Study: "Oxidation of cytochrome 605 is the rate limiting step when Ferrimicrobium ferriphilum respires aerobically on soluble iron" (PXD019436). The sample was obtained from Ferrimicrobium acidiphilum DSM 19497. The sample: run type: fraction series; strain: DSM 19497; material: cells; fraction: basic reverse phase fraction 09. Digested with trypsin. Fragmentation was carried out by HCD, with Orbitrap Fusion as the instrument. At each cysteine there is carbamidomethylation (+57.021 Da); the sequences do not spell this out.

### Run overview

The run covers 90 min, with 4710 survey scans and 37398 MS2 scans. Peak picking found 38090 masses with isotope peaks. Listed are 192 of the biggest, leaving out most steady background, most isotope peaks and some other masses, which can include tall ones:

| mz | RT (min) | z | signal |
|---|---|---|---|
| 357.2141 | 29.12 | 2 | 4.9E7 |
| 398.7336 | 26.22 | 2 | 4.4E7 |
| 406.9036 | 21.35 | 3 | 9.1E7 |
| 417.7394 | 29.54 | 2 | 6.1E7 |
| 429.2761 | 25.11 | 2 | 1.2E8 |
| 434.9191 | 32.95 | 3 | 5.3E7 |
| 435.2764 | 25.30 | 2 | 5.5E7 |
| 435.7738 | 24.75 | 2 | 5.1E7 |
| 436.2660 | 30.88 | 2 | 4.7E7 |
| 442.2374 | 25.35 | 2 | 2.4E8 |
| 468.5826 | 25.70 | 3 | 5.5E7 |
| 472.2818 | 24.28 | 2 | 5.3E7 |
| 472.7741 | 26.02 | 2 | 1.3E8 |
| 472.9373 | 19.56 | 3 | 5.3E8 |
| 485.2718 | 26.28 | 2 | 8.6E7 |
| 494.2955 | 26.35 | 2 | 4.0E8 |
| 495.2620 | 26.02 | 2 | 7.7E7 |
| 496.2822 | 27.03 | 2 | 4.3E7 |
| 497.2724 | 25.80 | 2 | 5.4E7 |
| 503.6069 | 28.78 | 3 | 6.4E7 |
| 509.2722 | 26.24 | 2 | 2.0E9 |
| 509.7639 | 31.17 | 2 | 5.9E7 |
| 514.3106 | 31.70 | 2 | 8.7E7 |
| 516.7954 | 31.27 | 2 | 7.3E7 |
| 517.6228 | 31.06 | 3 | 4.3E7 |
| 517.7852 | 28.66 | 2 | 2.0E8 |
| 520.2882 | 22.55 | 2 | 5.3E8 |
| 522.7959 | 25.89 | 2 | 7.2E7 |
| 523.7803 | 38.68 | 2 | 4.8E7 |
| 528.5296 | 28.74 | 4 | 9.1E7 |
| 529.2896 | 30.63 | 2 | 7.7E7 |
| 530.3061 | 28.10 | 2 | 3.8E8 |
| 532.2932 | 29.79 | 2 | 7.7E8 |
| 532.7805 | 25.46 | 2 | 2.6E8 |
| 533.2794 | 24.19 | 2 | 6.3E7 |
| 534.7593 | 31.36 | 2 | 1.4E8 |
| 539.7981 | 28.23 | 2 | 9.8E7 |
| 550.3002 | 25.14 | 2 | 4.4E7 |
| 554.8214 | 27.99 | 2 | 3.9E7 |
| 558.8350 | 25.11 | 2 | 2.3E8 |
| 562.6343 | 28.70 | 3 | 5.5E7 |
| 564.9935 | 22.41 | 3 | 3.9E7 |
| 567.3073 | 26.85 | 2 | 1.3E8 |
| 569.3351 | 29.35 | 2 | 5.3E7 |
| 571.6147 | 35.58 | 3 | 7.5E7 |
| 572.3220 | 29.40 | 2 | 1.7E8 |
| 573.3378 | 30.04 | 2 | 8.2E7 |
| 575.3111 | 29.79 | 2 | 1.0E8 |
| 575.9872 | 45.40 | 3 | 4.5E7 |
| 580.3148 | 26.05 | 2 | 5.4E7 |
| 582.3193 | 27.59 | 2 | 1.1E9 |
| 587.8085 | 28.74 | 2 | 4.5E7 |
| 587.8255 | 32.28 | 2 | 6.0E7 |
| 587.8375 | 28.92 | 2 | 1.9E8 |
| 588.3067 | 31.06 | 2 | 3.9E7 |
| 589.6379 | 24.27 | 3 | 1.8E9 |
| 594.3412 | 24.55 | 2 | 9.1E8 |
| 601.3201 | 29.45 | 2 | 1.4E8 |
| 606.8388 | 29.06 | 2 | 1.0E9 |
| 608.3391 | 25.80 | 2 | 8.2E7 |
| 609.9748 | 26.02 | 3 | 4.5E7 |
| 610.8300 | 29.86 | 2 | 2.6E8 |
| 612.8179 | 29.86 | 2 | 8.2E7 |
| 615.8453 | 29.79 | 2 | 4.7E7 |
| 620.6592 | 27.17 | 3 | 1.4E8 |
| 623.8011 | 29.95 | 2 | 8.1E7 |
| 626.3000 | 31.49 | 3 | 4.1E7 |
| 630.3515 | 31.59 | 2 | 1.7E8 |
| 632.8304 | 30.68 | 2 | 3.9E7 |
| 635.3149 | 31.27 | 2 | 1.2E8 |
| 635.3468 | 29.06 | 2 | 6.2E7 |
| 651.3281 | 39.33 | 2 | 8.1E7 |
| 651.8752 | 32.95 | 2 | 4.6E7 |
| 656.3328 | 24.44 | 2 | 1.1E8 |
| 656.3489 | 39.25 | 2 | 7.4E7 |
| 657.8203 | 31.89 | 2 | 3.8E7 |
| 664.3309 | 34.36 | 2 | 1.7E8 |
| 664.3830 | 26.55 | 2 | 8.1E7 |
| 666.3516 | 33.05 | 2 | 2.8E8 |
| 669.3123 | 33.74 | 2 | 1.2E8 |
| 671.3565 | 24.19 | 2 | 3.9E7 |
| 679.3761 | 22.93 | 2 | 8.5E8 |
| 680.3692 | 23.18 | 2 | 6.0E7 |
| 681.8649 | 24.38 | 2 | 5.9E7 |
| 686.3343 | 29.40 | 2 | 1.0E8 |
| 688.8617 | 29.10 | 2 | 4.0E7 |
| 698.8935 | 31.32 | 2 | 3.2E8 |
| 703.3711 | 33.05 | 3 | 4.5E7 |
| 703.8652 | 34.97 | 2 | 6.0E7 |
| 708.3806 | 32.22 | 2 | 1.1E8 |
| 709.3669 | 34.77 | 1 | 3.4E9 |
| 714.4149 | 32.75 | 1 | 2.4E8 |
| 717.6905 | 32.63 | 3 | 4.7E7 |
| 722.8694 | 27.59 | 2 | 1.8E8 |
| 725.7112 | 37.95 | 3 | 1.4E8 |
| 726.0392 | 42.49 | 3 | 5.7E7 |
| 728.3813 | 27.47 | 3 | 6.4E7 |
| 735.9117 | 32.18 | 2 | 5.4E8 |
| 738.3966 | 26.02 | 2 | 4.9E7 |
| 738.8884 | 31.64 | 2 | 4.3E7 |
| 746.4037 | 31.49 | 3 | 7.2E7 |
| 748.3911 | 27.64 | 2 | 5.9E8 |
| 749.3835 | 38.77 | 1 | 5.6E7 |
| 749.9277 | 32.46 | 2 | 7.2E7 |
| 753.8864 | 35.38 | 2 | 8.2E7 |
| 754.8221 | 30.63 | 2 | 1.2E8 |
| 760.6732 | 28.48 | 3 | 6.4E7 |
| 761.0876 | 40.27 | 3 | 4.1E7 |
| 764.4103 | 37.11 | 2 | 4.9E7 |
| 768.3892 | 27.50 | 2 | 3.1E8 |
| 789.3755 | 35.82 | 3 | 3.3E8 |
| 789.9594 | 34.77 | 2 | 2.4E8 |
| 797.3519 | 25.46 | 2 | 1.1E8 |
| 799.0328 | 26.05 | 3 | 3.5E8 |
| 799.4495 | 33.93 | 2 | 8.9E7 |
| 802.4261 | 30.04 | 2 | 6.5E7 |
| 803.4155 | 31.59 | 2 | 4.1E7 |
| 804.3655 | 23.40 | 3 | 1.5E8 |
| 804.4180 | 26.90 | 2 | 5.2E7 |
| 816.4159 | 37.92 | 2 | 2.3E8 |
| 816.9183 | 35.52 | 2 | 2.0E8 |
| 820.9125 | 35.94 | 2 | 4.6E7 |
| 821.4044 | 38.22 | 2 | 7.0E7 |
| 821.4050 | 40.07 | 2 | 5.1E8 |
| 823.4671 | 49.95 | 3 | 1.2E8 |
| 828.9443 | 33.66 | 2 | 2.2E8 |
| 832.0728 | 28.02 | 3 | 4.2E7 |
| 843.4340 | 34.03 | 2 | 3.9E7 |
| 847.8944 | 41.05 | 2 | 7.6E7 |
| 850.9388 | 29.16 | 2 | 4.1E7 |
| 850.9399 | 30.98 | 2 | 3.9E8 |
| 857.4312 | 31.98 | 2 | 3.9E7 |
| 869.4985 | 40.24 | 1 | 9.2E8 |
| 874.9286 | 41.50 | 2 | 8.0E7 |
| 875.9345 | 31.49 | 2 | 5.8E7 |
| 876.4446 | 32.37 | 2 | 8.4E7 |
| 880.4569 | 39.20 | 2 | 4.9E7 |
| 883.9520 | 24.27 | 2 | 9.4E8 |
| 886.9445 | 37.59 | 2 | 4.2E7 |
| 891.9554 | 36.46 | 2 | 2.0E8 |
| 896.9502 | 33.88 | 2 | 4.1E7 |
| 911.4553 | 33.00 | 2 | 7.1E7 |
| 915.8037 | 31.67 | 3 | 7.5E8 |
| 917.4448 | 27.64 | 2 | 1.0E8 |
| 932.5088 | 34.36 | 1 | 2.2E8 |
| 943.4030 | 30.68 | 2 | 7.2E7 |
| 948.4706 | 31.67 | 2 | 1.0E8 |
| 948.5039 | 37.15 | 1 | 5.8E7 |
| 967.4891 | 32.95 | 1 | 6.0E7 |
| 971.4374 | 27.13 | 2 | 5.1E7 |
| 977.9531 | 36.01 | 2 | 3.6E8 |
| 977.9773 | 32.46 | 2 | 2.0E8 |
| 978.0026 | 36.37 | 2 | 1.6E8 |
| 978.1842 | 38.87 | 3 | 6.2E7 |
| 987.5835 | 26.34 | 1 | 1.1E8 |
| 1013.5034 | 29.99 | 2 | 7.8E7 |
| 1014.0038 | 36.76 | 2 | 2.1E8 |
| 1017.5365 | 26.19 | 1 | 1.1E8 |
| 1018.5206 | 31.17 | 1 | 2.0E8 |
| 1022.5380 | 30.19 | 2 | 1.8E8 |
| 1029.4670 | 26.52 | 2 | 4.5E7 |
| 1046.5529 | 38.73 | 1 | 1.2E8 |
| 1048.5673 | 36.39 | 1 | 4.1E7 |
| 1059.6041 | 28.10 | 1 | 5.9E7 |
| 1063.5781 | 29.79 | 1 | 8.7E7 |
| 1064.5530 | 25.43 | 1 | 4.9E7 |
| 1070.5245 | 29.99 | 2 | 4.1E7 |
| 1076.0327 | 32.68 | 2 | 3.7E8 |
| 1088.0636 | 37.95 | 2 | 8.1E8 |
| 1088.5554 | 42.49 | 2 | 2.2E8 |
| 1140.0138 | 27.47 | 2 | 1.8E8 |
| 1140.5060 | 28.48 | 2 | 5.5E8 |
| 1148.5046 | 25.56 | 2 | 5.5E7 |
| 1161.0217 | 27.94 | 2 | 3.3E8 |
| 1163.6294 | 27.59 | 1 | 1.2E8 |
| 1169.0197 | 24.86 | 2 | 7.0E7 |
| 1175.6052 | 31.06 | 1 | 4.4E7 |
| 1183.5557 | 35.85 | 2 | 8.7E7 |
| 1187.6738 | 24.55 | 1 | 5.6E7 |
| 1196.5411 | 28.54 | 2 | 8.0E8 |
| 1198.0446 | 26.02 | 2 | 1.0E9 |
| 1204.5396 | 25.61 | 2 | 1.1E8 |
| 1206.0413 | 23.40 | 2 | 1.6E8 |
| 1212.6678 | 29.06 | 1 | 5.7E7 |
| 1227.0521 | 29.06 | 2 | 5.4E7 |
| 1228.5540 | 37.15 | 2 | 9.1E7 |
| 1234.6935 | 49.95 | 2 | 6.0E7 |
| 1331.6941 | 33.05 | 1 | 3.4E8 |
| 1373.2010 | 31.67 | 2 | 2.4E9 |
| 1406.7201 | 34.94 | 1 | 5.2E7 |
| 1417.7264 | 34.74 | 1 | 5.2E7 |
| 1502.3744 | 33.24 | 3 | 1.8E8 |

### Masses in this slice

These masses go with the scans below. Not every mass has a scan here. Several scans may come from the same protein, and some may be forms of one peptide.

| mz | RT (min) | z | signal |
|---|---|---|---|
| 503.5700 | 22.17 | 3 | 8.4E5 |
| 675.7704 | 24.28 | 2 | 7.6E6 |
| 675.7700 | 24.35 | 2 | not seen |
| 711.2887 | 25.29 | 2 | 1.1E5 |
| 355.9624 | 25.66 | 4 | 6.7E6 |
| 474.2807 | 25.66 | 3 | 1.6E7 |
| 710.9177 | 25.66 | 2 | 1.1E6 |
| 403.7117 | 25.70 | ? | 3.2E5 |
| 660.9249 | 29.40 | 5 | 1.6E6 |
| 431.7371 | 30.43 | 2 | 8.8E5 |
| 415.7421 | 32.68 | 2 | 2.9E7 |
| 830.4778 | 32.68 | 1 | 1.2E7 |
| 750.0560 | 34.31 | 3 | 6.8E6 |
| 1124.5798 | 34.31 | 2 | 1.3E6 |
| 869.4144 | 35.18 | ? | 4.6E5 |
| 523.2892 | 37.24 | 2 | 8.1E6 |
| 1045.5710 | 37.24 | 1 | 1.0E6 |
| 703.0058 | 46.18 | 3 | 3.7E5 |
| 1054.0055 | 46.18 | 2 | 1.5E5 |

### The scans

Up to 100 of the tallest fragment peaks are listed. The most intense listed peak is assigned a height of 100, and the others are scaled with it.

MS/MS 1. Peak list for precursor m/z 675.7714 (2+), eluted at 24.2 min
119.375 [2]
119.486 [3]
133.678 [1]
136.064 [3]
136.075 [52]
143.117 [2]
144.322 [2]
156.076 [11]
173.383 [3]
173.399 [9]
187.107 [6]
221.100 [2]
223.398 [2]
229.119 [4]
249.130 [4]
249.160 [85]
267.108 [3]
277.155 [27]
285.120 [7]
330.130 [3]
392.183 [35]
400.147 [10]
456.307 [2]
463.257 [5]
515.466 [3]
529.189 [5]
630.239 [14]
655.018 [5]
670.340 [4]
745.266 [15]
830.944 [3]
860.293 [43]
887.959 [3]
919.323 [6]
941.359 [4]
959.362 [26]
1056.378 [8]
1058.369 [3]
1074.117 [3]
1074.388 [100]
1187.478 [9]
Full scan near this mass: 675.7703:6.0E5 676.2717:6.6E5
Matched peaks:
y1	156.076
y2	285.120
y3	400.147
y4	529.189
y5	630.239
y6	745.266
y7	860.293
y8	959.362
y9	1074.388
y10	1187.478
b2	277.155
b3	392.183
y2-H2O	267.108
y8-H2O	941.359
y9-H2O	1056.378
a2	249.160
int. LD	229.119
int. DVD	330.130
imm Y	136.075
Top candidate: YLDVDDTEDEH
Certainty: 99%

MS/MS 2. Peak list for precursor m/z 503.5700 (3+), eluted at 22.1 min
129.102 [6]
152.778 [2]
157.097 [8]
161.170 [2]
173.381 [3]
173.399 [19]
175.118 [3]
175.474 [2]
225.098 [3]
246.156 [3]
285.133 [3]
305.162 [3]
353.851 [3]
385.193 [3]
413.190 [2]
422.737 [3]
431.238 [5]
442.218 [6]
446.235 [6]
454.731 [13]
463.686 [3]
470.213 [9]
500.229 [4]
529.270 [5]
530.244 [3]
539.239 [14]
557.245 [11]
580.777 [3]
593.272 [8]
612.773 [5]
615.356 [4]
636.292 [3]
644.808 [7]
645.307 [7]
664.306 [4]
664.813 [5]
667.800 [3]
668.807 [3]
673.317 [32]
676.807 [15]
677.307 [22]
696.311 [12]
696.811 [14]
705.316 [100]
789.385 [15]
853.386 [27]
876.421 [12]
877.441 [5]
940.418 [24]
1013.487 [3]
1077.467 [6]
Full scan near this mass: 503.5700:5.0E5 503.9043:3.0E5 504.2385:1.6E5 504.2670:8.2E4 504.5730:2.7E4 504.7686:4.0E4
Matched peaks:
y1	175.118
y2	246.156
y4	446.235
y5	593.272
y7	853.386
y8	940.418
y9	1077.467
y9²⁺	539.239
y10²⁺	612.773
y12²⁺	676.807
y13²⁺	705.316
b2	157.097
b13²⁺	667.800
y5-CH4SO	529.270
y7-CH4SO	789.385
y8-CH4SO	876.421
y9-H2O²⁺	530.244
y10-CH4SO²⁺	580.777
y12-CH4SO²⁺	644.808
y13-CH4SO²⁺	673.317
y13-H2O²⁺	696.311
y13-NH3²⁺	696.811
a2	129.102
int. HS	225.098
int. FH	285.133
int. GAFH	413.190
y12-CH4SO²⁺+i	645.307
y12²⁺+i	677.307
Top candidate: VGGAFHSPYM(+15.99)EAAR
Certainty: 99%

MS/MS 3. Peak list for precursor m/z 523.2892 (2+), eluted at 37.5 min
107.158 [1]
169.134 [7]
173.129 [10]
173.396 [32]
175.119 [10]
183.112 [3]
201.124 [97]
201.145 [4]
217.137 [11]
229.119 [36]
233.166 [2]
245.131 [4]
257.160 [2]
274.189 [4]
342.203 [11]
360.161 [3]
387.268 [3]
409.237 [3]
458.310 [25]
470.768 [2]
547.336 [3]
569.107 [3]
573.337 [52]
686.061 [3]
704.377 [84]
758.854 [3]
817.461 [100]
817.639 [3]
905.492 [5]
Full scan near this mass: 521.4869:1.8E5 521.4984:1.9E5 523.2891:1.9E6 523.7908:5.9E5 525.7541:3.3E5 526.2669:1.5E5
Matched peaks:
y1	175.119
y2	274.189
y3	387.268
y4	458.310
y5	573.337
y6	704.377
y7	817.461
y7²⁺	409.237
b2	229.119
b3	342.203
y2-NH3	257.160
a2	201.124
int. LM-CO	217.137
int. LM	245.131
int. LMD	360.161
Top candidate: DILMDAIVR
Certainty: 99%

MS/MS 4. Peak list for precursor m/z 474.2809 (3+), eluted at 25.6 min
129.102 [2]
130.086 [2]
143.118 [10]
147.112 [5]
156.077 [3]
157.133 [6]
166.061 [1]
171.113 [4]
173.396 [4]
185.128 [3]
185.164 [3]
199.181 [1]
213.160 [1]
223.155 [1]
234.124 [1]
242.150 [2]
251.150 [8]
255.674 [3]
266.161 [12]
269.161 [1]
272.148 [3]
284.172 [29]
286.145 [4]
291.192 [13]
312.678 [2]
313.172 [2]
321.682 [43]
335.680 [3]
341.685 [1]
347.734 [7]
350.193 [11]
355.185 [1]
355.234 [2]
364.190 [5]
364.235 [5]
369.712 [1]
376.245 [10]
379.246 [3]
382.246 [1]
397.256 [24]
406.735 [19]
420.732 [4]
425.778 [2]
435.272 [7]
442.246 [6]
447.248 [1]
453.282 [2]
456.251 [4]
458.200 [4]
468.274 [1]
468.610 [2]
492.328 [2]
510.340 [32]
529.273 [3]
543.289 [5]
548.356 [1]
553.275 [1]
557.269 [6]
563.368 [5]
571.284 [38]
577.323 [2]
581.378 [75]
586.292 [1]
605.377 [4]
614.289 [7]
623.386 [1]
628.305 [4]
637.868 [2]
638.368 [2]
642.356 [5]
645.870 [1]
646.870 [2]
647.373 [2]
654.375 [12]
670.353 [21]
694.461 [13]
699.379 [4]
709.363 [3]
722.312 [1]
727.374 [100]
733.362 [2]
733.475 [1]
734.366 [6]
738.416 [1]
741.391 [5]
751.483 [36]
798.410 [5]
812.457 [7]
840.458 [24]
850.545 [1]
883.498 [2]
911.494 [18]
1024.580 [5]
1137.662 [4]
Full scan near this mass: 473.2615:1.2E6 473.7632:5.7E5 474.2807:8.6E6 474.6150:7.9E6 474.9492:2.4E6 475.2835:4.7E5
Matched peaks:
y1	147.112
y2	284.172
y3	397.256
y4	510.340
y4²⁺	255.674
y5	581.378
y5²⁺	291.192
y6	694.461
y6²⁺	347.734
y7	751.483
y7²⁺	376.245
y8	850.545
y8²⁺	425.778
y12²⁺	654.375
b2	171.113
b5	571.284
b5²⁺	286.145
b6	670.353
b6²⁺	335.680
b7	727.374
b7²⁺	364.190
b8	840.458
b8²⁺	420.732
b9	911.494
b9²⁺	456.251
b10	1024.580
b11	1137.662
b12²⁺	637.868
y1-H2O	129.102
y1-NH3	130.086
y2-H2O	266.161
y3-H2O	379.246
y4-H2O	492.328
b5-H2O	553.275
b7-H2O	709.363
b7-H2O²⁺	355.185
b9-H2O²⁺	447.248
a2	143.118
a5	543.289
a6	642.356
a7	699.379
a9	883.498
p-H2O³⁺	468.274
p-NH3³⁺	468.610
int. LA-CO	157.133
int. LA	185.128
int. IH-CO	223.155
int. GLA	242.150
int. IH	251.150
int. GLAI	355.234
int. IIH	364.235
int. AIIH	435.272
int. GRDE	458.200
b12²⁺+i	638.368
Top candidate: LGRDEVGLAIIHK
Certainty: 99%

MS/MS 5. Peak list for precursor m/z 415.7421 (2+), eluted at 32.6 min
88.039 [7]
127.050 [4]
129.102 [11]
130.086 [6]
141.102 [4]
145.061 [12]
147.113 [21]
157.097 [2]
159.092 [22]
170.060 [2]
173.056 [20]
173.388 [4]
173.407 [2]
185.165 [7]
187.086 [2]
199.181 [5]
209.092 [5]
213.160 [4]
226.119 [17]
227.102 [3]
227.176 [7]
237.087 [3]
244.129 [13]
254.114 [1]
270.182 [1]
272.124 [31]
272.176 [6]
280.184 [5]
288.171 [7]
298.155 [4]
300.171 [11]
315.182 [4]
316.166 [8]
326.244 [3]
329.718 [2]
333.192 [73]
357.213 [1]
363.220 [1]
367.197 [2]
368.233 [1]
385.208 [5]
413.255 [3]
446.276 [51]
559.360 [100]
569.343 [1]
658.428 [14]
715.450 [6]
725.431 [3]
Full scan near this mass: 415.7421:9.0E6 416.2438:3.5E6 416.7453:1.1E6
Matched peaks:
y1	147.113
y2	333.192
y3	446.276
y4	559.360
y4²⁺	280.184
y5	658.428
y5²⁺	329.718
y6	715.450
b2	173.056
b3	272.124
b4	385.208
y1-H2O	129.102
y1-NH3	130.086
y2-H2O	315.182
y2-NH3	316.166
b3-H2O	254.114
b4-H2O	367.197
a1	88.039
a2	145.061
a3	244.129
a4	357.213
int. GV	157.097
int. VI-CO	185.165
int. IL-CO	199.181
int. VI	213.160
int. IL	227.176
int. GVI	270.182
int. LW-CO	272.176
int. LW	300.171
int. VIL	326.244
int. ILW	413.255
imm W	159.092
Top candidate: DGVILWK
Certainty: 99%

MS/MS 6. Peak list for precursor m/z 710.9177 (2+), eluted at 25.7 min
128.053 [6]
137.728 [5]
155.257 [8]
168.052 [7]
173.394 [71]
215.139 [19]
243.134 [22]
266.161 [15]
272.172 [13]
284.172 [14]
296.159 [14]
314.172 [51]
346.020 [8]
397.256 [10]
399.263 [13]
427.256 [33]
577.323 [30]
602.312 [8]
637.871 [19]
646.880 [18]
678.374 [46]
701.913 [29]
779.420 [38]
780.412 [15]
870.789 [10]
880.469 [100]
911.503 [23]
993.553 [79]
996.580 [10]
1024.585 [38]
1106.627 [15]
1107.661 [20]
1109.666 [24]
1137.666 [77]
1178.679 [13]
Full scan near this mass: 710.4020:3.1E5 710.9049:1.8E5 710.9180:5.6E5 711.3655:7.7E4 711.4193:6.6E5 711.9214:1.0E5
Same neutral mass as scan 4, in a different charge state and at about the same time. The peaks in common include scan 4's b9, b10, b11, b12²⁺, y2 and y3.
Matched peaks:
y2	284.172
y3	397.256
b9	911.503
b10	1024.585
b11	1137.666
b12²⁺	637.871
y2-H2O	266.161
a11	1109.666
p-H2O²⁺	701.913
Top candidate: LGRDEVGLAIIHK
Certainty: 90%

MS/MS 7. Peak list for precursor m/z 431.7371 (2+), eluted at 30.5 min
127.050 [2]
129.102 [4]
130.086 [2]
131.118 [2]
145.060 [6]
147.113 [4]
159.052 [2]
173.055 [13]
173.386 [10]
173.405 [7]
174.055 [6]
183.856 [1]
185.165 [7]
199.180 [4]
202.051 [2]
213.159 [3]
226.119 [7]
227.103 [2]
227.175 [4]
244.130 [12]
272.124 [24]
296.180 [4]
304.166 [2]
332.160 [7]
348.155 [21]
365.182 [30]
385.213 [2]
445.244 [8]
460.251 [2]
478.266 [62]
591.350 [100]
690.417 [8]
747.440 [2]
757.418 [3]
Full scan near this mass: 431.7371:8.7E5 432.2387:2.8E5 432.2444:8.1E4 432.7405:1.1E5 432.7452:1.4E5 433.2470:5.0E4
Compared with scan 5, the neutral mass is about 31.99 Da heavier. Recurring here: that scan's b2, b3 and y1. Shifted by that mass, divided by the ion's charge: that scan's y2 to 365.182, y3 to 478.266, y4 to 591.350, y4²⁺ to 296.180, y5 to 690.417.
Matched peaks:
y1	147.113
y2	365.182
y3	478.266
y4	591.350
y4²⁺	296.180
y5	690.417
y6	747.440
b2	173.055
b3	272.124
y1-H2O	129.102
y1-NH3	130.086
y2-NH3	348.155
a2	145.060
a3	244.130
int. VI-CO	185.165
int. IL-CO	199.180
int. VI	213.159
int. IL	227.175
int. LW(+31.99)-CO	304.166
int. LW(+31.99)	332.160
int. ILW(+31.99)	445.244
Top candidate: DGVILW(+31.99)K
Certainty: 90%

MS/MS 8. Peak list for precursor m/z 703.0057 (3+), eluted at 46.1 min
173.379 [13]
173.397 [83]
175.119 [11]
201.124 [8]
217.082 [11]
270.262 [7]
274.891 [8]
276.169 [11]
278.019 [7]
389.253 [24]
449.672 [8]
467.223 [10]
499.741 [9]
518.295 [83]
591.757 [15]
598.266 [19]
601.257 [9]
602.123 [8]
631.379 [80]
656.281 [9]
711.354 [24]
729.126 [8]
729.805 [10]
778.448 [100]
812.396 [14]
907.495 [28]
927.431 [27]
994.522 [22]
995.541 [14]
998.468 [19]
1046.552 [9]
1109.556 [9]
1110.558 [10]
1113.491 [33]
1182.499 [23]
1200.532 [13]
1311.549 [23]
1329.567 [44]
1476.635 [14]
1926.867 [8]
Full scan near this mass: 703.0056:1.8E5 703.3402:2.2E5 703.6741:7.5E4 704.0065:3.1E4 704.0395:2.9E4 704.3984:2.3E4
Matched peaks:
y1	175.119
y2	276.169
y3	389.253
y4	518.295
y5	631.379
y6	778.448
y7	907.495
y8	994.522
y9	1109.556
b4	467.223
b5	598.266
b6	711.354
b7	812.396
b8	927.431
b9	998.468
b9²⁺	499.741
b10	1113.491
b11	1200.532
b12	1329.567
b13	1476.635
b11-H2O	1182.499
b11-H2O²⁺	591.757
b12-H2O	1311.549
b12-H2O²⁺	656.281
b13-H2O²⁺	729.805
a2	201.124
int. TD	217.082
y9+i	1110.558
Top candidate: DLTHMLTDADSEFLQ(+0.98)ITR
Certainty: 99%

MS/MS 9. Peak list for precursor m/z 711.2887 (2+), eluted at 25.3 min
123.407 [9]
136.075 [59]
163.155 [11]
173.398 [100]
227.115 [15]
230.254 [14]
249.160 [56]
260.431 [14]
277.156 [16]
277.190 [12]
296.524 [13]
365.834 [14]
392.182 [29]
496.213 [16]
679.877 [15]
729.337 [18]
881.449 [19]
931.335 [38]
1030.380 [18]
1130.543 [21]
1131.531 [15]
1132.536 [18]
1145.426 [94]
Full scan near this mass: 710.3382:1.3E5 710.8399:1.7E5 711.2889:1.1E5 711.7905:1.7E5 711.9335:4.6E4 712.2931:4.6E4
Against scan 1, the neutral mass is about 71.03 Da heavier. The peaks in common include that scan's b2 and b3. Moved by the same mass: that scan's y1 to 227.115 (y2 here), y7 to 931.335 (y8 here), y9 to 1145.426 (y10 here).
Matched peaks:
y2	227.115
y8	931.335
y10	1145.426
b2	277.156
b3	392.182
a2	249.160
imm Y	136.075
Top candidate: YLDVDDTEDEHA
Certainty: 80%

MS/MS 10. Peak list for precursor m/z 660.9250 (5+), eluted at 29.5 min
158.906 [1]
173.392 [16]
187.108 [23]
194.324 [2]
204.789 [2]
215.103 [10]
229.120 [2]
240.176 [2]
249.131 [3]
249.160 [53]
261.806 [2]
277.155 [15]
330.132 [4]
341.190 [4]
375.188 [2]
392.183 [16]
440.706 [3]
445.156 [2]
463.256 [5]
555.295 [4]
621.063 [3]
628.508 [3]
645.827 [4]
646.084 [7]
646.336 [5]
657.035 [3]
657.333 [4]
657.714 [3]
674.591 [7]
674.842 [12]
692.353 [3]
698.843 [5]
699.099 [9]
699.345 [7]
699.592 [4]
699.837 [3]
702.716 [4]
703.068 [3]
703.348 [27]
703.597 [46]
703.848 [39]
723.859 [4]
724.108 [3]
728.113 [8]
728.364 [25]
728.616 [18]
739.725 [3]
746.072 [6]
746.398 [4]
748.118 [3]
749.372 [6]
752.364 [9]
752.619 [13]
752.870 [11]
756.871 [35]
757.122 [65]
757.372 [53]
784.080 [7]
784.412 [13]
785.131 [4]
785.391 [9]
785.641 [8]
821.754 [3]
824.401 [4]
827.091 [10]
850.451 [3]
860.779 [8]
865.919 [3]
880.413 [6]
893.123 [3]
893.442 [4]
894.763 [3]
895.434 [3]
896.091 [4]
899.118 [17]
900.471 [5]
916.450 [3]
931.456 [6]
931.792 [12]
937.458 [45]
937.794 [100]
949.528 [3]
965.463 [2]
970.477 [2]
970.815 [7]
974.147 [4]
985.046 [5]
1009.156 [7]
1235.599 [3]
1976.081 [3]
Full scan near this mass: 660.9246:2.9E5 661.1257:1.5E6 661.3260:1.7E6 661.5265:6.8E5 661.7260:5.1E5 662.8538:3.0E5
Matched peaks:
y3	341.190
y5	555.295
y6	692.353
y7	749.372
y7²⁺	375.188
y8	880.413
y8²⁺	440.706
y16²⁺	850.451
y18²⁺	949.528
y19²⁺	985.046
y19³⁺	657.035
y20³⁺	702.716
y22³⁺	784.080
y23³⁺	827.091
y24³⁺	860.779
y25³⁺	899.118
y26³⁺	937.458
y27³⁺	970.477
b2	277.155
b3	392.183
y2-NH3	187.108
a2	249.160
p-H2O⁵⁺	657.333
int. DVD	330.132
int. DVDD	445.156
y22³⁺+i	784.412
y26³⁺+i	937.794
y27³⁺+i	970.815
Top candidate: YLDVDDTEDEHAVVARPPVVTVMGHVDHGK
Certainty: 99%

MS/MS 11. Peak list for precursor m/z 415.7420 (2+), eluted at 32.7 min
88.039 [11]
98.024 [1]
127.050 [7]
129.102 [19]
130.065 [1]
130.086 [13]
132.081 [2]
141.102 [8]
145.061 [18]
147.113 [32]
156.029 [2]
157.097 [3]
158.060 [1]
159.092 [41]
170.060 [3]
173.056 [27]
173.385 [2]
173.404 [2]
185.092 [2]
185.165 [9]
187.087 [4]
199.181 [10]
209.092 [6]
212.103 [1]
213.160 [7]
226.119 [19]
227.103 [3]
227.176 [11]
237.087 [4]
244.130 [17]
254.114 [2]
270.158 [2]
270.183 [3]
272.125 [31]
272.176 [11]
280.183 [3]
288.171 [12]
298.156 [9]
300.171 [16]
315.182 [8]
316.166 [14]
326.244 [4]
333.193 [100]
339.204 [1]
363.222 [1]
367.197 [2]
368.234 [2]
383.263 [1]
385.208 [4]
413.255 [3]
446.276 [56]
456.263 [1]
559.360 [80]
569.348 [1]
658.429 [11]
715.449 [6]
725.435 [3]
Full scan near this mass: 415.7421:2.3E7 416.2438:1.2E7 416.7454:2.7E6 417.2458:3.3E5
Same precursor as scan 5 and at about the same time. Shared peaks include that scan's b4, y1, y2, y3, y4, y4²⁺, y5 and y6.
Matched peaks:
y1	147.113
y2	333.193
y3	446.276
y4	559.360
y4²⁺	280.183
y5	658.429
y6	715.449
b2	173.056
b3	272.125
b4	385.208
y1-H2O	129.102
y1-NH3	130.086
y2-H2O	315.182
y2-NH3	316.166
b3-H2O	254.114
b4-H2O	367.197
a1	88.039
a2	145.061
a3	244.130
int. GV	157.097
int. VI-CO	185.165
int. IL-CO	199.181
int. VI	213.160
int. IL	227.176
int. GVI	270.183
int. LW-CO	272.176
int. LW	300.171
int. VIL	326.244
int. GVIL	383.263
int. ILW	413.255
imm W	159.092
Top candidate: DGVILWK
Certainty: 99%

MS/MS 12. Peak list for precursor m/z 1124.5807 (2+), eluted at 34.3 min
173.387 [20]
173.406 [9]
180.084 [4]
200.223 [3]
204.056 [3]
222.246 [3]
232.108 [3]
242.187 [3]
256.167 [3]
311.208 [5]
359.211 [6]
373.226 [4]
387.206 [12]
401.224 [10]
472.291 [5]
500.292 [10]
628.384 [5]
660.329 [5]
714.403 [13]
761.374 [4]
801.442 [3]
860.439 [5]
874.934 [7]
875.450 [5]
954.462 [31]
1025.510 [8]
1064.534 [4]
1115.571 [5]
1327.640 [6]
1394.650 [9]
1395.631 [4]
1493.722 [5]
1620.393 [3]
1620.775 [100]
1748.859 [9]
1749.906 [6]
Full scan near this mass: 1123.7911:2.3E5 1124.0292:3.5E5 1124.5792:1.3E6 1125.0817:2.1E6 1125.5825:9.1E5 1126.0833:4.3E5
Matched peaks:
y6	660.329
y7	761.374
y8	860.439
y14	1620.775
y15	1748.859
y15²⁺	874.934
y18²⁺	1025.510
b3	256.167
b4	387.206
b5	500.292
b6	628.384
a4	359.211
a5	472.291
p-H2O²⁺	1115.571
int. LK	242.187
int. MLK	373.226
int. VGML	401.224
Top candidate: VVGMLKPEYEEIVTGEAEVR
Certainty: 90%

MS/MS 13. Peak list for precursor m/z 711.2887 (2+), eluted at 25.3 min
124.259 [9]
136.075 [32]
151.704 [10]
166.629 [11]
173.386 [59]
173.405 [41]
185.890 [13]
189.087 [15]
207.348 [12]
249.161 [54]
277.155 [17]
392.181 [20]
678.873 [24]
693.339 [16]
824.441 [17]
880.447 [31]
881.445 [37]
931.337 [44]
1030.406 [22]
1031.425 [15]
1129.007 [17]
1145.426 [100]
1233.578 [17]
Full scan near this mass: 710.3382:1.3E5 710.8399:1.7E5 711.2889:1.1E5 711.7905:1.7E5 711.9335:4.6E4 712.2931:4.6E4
Against scan 1, the neutral mass is about 71.03 Da heavier. Shared peaks include that scan's b2 and b3. Shifted by that mass: scan 1's y7 to 931.337 (y8 here), y8 to 1030.406 (y9 here), y9 to 1145.426 (y10 here).
Matched peaks:
y8	931.337
y9	1030.406
y10	1145.426
b2	277.155
b3	392.181
a2	249.161
imm Y	136.075
Top candidate: YLDVDDTEDEHA
Certainty: 80%

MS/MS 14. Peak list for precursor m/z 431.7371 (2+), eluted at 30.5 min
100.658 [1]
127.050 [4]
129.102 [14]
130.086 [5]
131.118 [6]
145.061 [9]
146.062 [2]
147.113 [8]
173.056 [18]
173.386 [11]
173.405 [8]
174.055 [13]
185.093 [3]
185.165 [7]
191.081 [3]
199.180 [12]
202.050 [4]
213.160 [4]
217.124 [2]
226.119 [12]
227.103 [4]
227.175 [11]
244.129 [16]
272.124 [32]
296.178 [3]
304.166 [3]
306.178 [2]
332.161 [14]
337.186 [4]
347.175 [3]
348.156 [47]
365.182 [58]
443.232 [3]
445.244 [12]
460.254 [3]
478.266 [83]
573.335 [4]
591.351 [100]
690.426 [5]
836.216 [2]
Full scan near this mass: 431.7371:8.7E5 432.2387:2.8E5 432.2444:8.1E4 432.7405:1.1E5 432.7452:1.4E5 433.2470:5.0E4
The same precursor as scan 7 and at about the same time. Shared peaks include scan 7's b2, b3, y1, y2, y3, y4 and y4²⁺.
Matched peaks:
y1	147.113
y2	365.182
y3	478.266
y4	591.351
y4²⁺	296.178
b2	173.056
b3	272.124
y1-H2O	129.102
y1-NH3	130.086
y2-NH3	348.156
y3-H2O	460.254
y4-H2O	573.335
a2	145.061
a3	244.129
int. VI-CO	185.165
int. IL-CO	199.180
int. VI	213.160
int. IL	227.175
int. LW(+31.99)-CO	304.166
int. LW(+31.99)	332.161
int. ILW(+31.99)	445.244
Top candidate: DGVILW(+31.99)K
Certainty: 90%

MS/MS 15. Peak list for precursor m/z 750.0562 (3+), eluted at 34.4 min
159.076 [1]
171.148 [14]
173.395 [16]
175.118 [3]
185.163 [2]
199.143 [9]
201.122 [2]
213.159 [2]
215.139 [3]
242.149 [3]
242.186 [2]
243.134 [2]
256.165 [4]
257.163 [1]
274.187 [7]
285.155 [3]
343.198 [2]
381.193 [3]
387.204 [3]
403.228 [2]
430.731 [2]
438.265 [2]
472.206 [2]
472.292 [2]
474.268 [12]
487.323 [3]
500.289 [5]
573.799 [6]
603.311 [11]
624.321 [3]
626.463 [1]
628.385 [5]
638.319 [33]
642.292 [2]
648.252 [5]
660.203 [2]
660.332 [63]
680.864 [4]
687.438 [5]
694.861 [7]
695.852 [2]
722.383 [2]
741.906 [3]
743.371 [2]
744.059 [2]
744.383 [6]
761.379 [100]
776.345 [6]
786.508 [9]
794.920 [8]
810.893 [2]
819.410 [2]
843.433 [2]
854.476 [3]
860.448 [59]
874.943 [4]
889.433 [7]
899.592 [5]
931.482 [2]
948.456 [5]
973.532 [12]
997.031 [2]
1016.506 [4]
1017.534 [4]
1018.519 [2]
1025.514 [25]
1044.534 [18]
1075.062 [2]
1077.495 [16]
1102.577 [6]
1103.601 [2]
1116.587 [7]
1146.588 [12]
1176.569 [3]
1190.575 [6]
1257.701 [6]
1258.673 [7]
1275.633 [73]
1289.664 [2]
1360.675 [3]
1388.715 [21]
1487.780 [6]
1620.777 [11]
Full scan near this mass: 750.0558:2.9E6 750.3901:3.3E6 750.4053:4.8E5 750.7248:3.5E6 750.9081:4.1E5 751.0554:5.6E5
The same neutral mass as scan 12, in a different charge state and at about the same time. The peaks in common include that scan's b5, b6, y6, y7, y8, y14, y15²⁺ and y18²⁺.
Matched peaks:
y1	175.118
y2	274.187
y3	403.228
y4	474.268
y5	603.311
y6	660.332
y7	761.379
y7²⁺	381.193
y8	860.448
y8²⁺	430.731
y9	973.532
y10	1102.577
y14	1620.777
y14²⁺	810.893
y15²⁺	874.943
y16²⁺	931.482
y18²⁺	1025.514
b2	199.143
b3	256.165
b4	387.204
b5	500.289
b6	628.385
b8	854.476
b9	1017.534
b10	1146.588
b10²⁺	573.799
b11	1275.633
b11²⁺	638.319
b12	1388.715
b12²⁺	694.861
b13	1487.780
b14²⁺	794.920
y2-NH3	257.163
y7-H2O	743.371
y18-H2O²⁺	1016.506
a2	171.148
p-H2O³⁺	744.059
int. TG	159.076
int. IV-CO	185.163
int. VT	201.122
int. IV	213.159
int. EI-CO	215.139
int. LK	242.186
int. EI	243.134
int. PEYEE	648.252
Top candidate: VVGMLKPEYEEIVTGEAEVR
Certainty: 99%

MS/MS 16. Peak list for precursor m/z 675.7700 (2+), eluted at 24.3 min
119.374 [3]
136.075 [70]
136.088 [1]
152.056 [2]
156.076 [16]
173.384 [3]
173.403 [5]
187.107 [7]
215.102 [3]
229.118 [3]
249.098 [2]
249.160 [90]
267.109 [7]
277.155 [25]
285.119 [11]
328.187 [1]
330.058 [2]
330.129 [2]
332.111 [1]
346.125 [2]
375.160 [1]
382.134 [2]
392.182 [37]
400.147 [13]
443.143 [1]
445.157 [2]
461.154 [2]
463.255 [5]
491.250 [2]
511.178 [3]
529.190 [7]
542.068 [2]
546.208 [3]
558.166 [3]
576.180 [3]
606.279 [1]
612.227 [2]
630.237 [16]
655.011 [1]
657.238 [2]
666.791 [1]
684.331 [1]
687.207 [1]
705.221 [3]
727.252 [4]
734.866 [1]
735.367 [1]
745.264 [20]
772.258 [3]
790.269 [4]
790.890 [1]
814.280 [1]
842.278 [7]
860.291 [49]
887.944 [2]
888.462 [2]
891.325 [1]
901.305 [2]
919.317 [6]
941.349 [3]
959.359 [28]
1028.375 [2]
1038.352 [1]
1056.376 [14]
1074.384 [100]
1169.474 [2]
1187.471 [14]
Same precursor as scan 1 and at about the same time. The peaks in common include that scan's y3, y4, y5, y6, y7, y8, y9 and y10.
Matched peaks:
y1	156.076
y2	285.119
y3	400.147
y4	529.190
y5	630.237
y6	745.264
y7	860.291
y8	959.359
y9	1074.384
y10	1187.471
b2	277.155
b3	392.182
b4	491.250
b5	606.279
y2-H2O	267.109
y3-H2O	382.134
y4-H2O	511.178
y5-H2O	612.227
y6-H2O	727.252
y7-H2O	842.278
y8-H2O	941.349
y9-H2O	1056.376
a2	249.160
a4	463.255
int. DV-CO	187.107
int. DV	215.102
int. LD	229.118
int. LDV	328.187
int. DVD	330.129
int. DDT	332.111
int. DTE	346.125
int. DVDD	445.157
int. DDTE	461.154
imm Y	136.075
Top candidate: YLDVDDTEDEH
Certainty: 99%

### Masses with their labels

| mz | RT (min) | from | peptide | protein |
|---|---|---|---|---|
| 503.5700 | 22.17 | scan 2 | VGGAFHSPYM(+15.99)EAAR | baeC |
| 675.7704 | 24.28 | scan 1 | YLDVDDTEDEH | infB |
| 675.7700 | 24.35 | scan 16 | YLDVDDTEDEH | infB |
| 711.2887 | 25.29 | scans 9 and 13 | YLDVDDTEDEHA (uncertain) | infB, if the peptide is right |
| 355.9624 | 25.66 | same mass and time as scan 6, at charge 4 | LGRDEVGLAIIHK | infB |
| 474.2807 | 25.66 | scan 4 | LGRDEVGLAIIHK | infB |
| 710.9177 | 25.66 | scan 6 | LGRDEVGLAIIHK | infB |
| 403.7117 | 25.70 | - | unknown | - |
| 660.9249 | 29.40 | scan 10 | YLDVDDTEDEHAVVARPPVVTVMGHVDHGK | infB |
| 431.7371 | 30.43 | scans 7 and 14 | DGVILW(+31.99)K | infB |
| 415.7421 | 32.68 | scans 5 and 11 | DGVILWK | infB |
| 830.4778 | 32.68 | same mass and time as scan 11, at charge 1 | DGVILWK | infB |
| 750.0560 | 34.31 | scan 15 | VVGMLKPEYEEIVTGEAEVR | infB |
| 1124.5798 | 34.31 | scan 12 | VVGMLKPEYEEIVTGEAEVR | infB |
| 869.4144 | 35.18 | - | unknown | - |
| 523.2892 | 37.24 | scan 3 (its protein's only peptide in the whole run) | DILMDAIVR | Putative nitroreductase (A0A0D8FQU7) (rests on one peptide) |
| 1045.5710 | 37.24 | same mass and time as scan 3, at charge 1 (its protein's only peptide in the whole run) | DILMDAIVR | Putative nitroreductase (A0A0D8FQU7) (rests on one peptide) |
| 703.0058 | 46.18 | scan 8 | DLTHMLTDADSEFLQ(+0.98)ITR | baeC |
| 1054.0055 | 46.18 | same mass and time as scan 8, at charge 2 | DLTHMLTDADSEFLQ(+0.98)ITR | baeC |

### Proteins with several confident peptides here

- Scans 1, 4, 5, 6, 7, 10, 11, 12, 14, 15 and 16: 5 peptides of Translation initiation factor IF-2 (infB, A0A0D8FYI4). These scans cover residues 402-431, 742-754, 813-832 and 864-870 of its 919 residues. Scans 9 and 13 may belong here too.
- Scans 2 and 8: 2 peptides of [acyl-carrier-protein] S-malonyltransferase (baeC, A0A0D8FSJ5). These scans cover residues 39-56 and 189-202 of its 401 residues.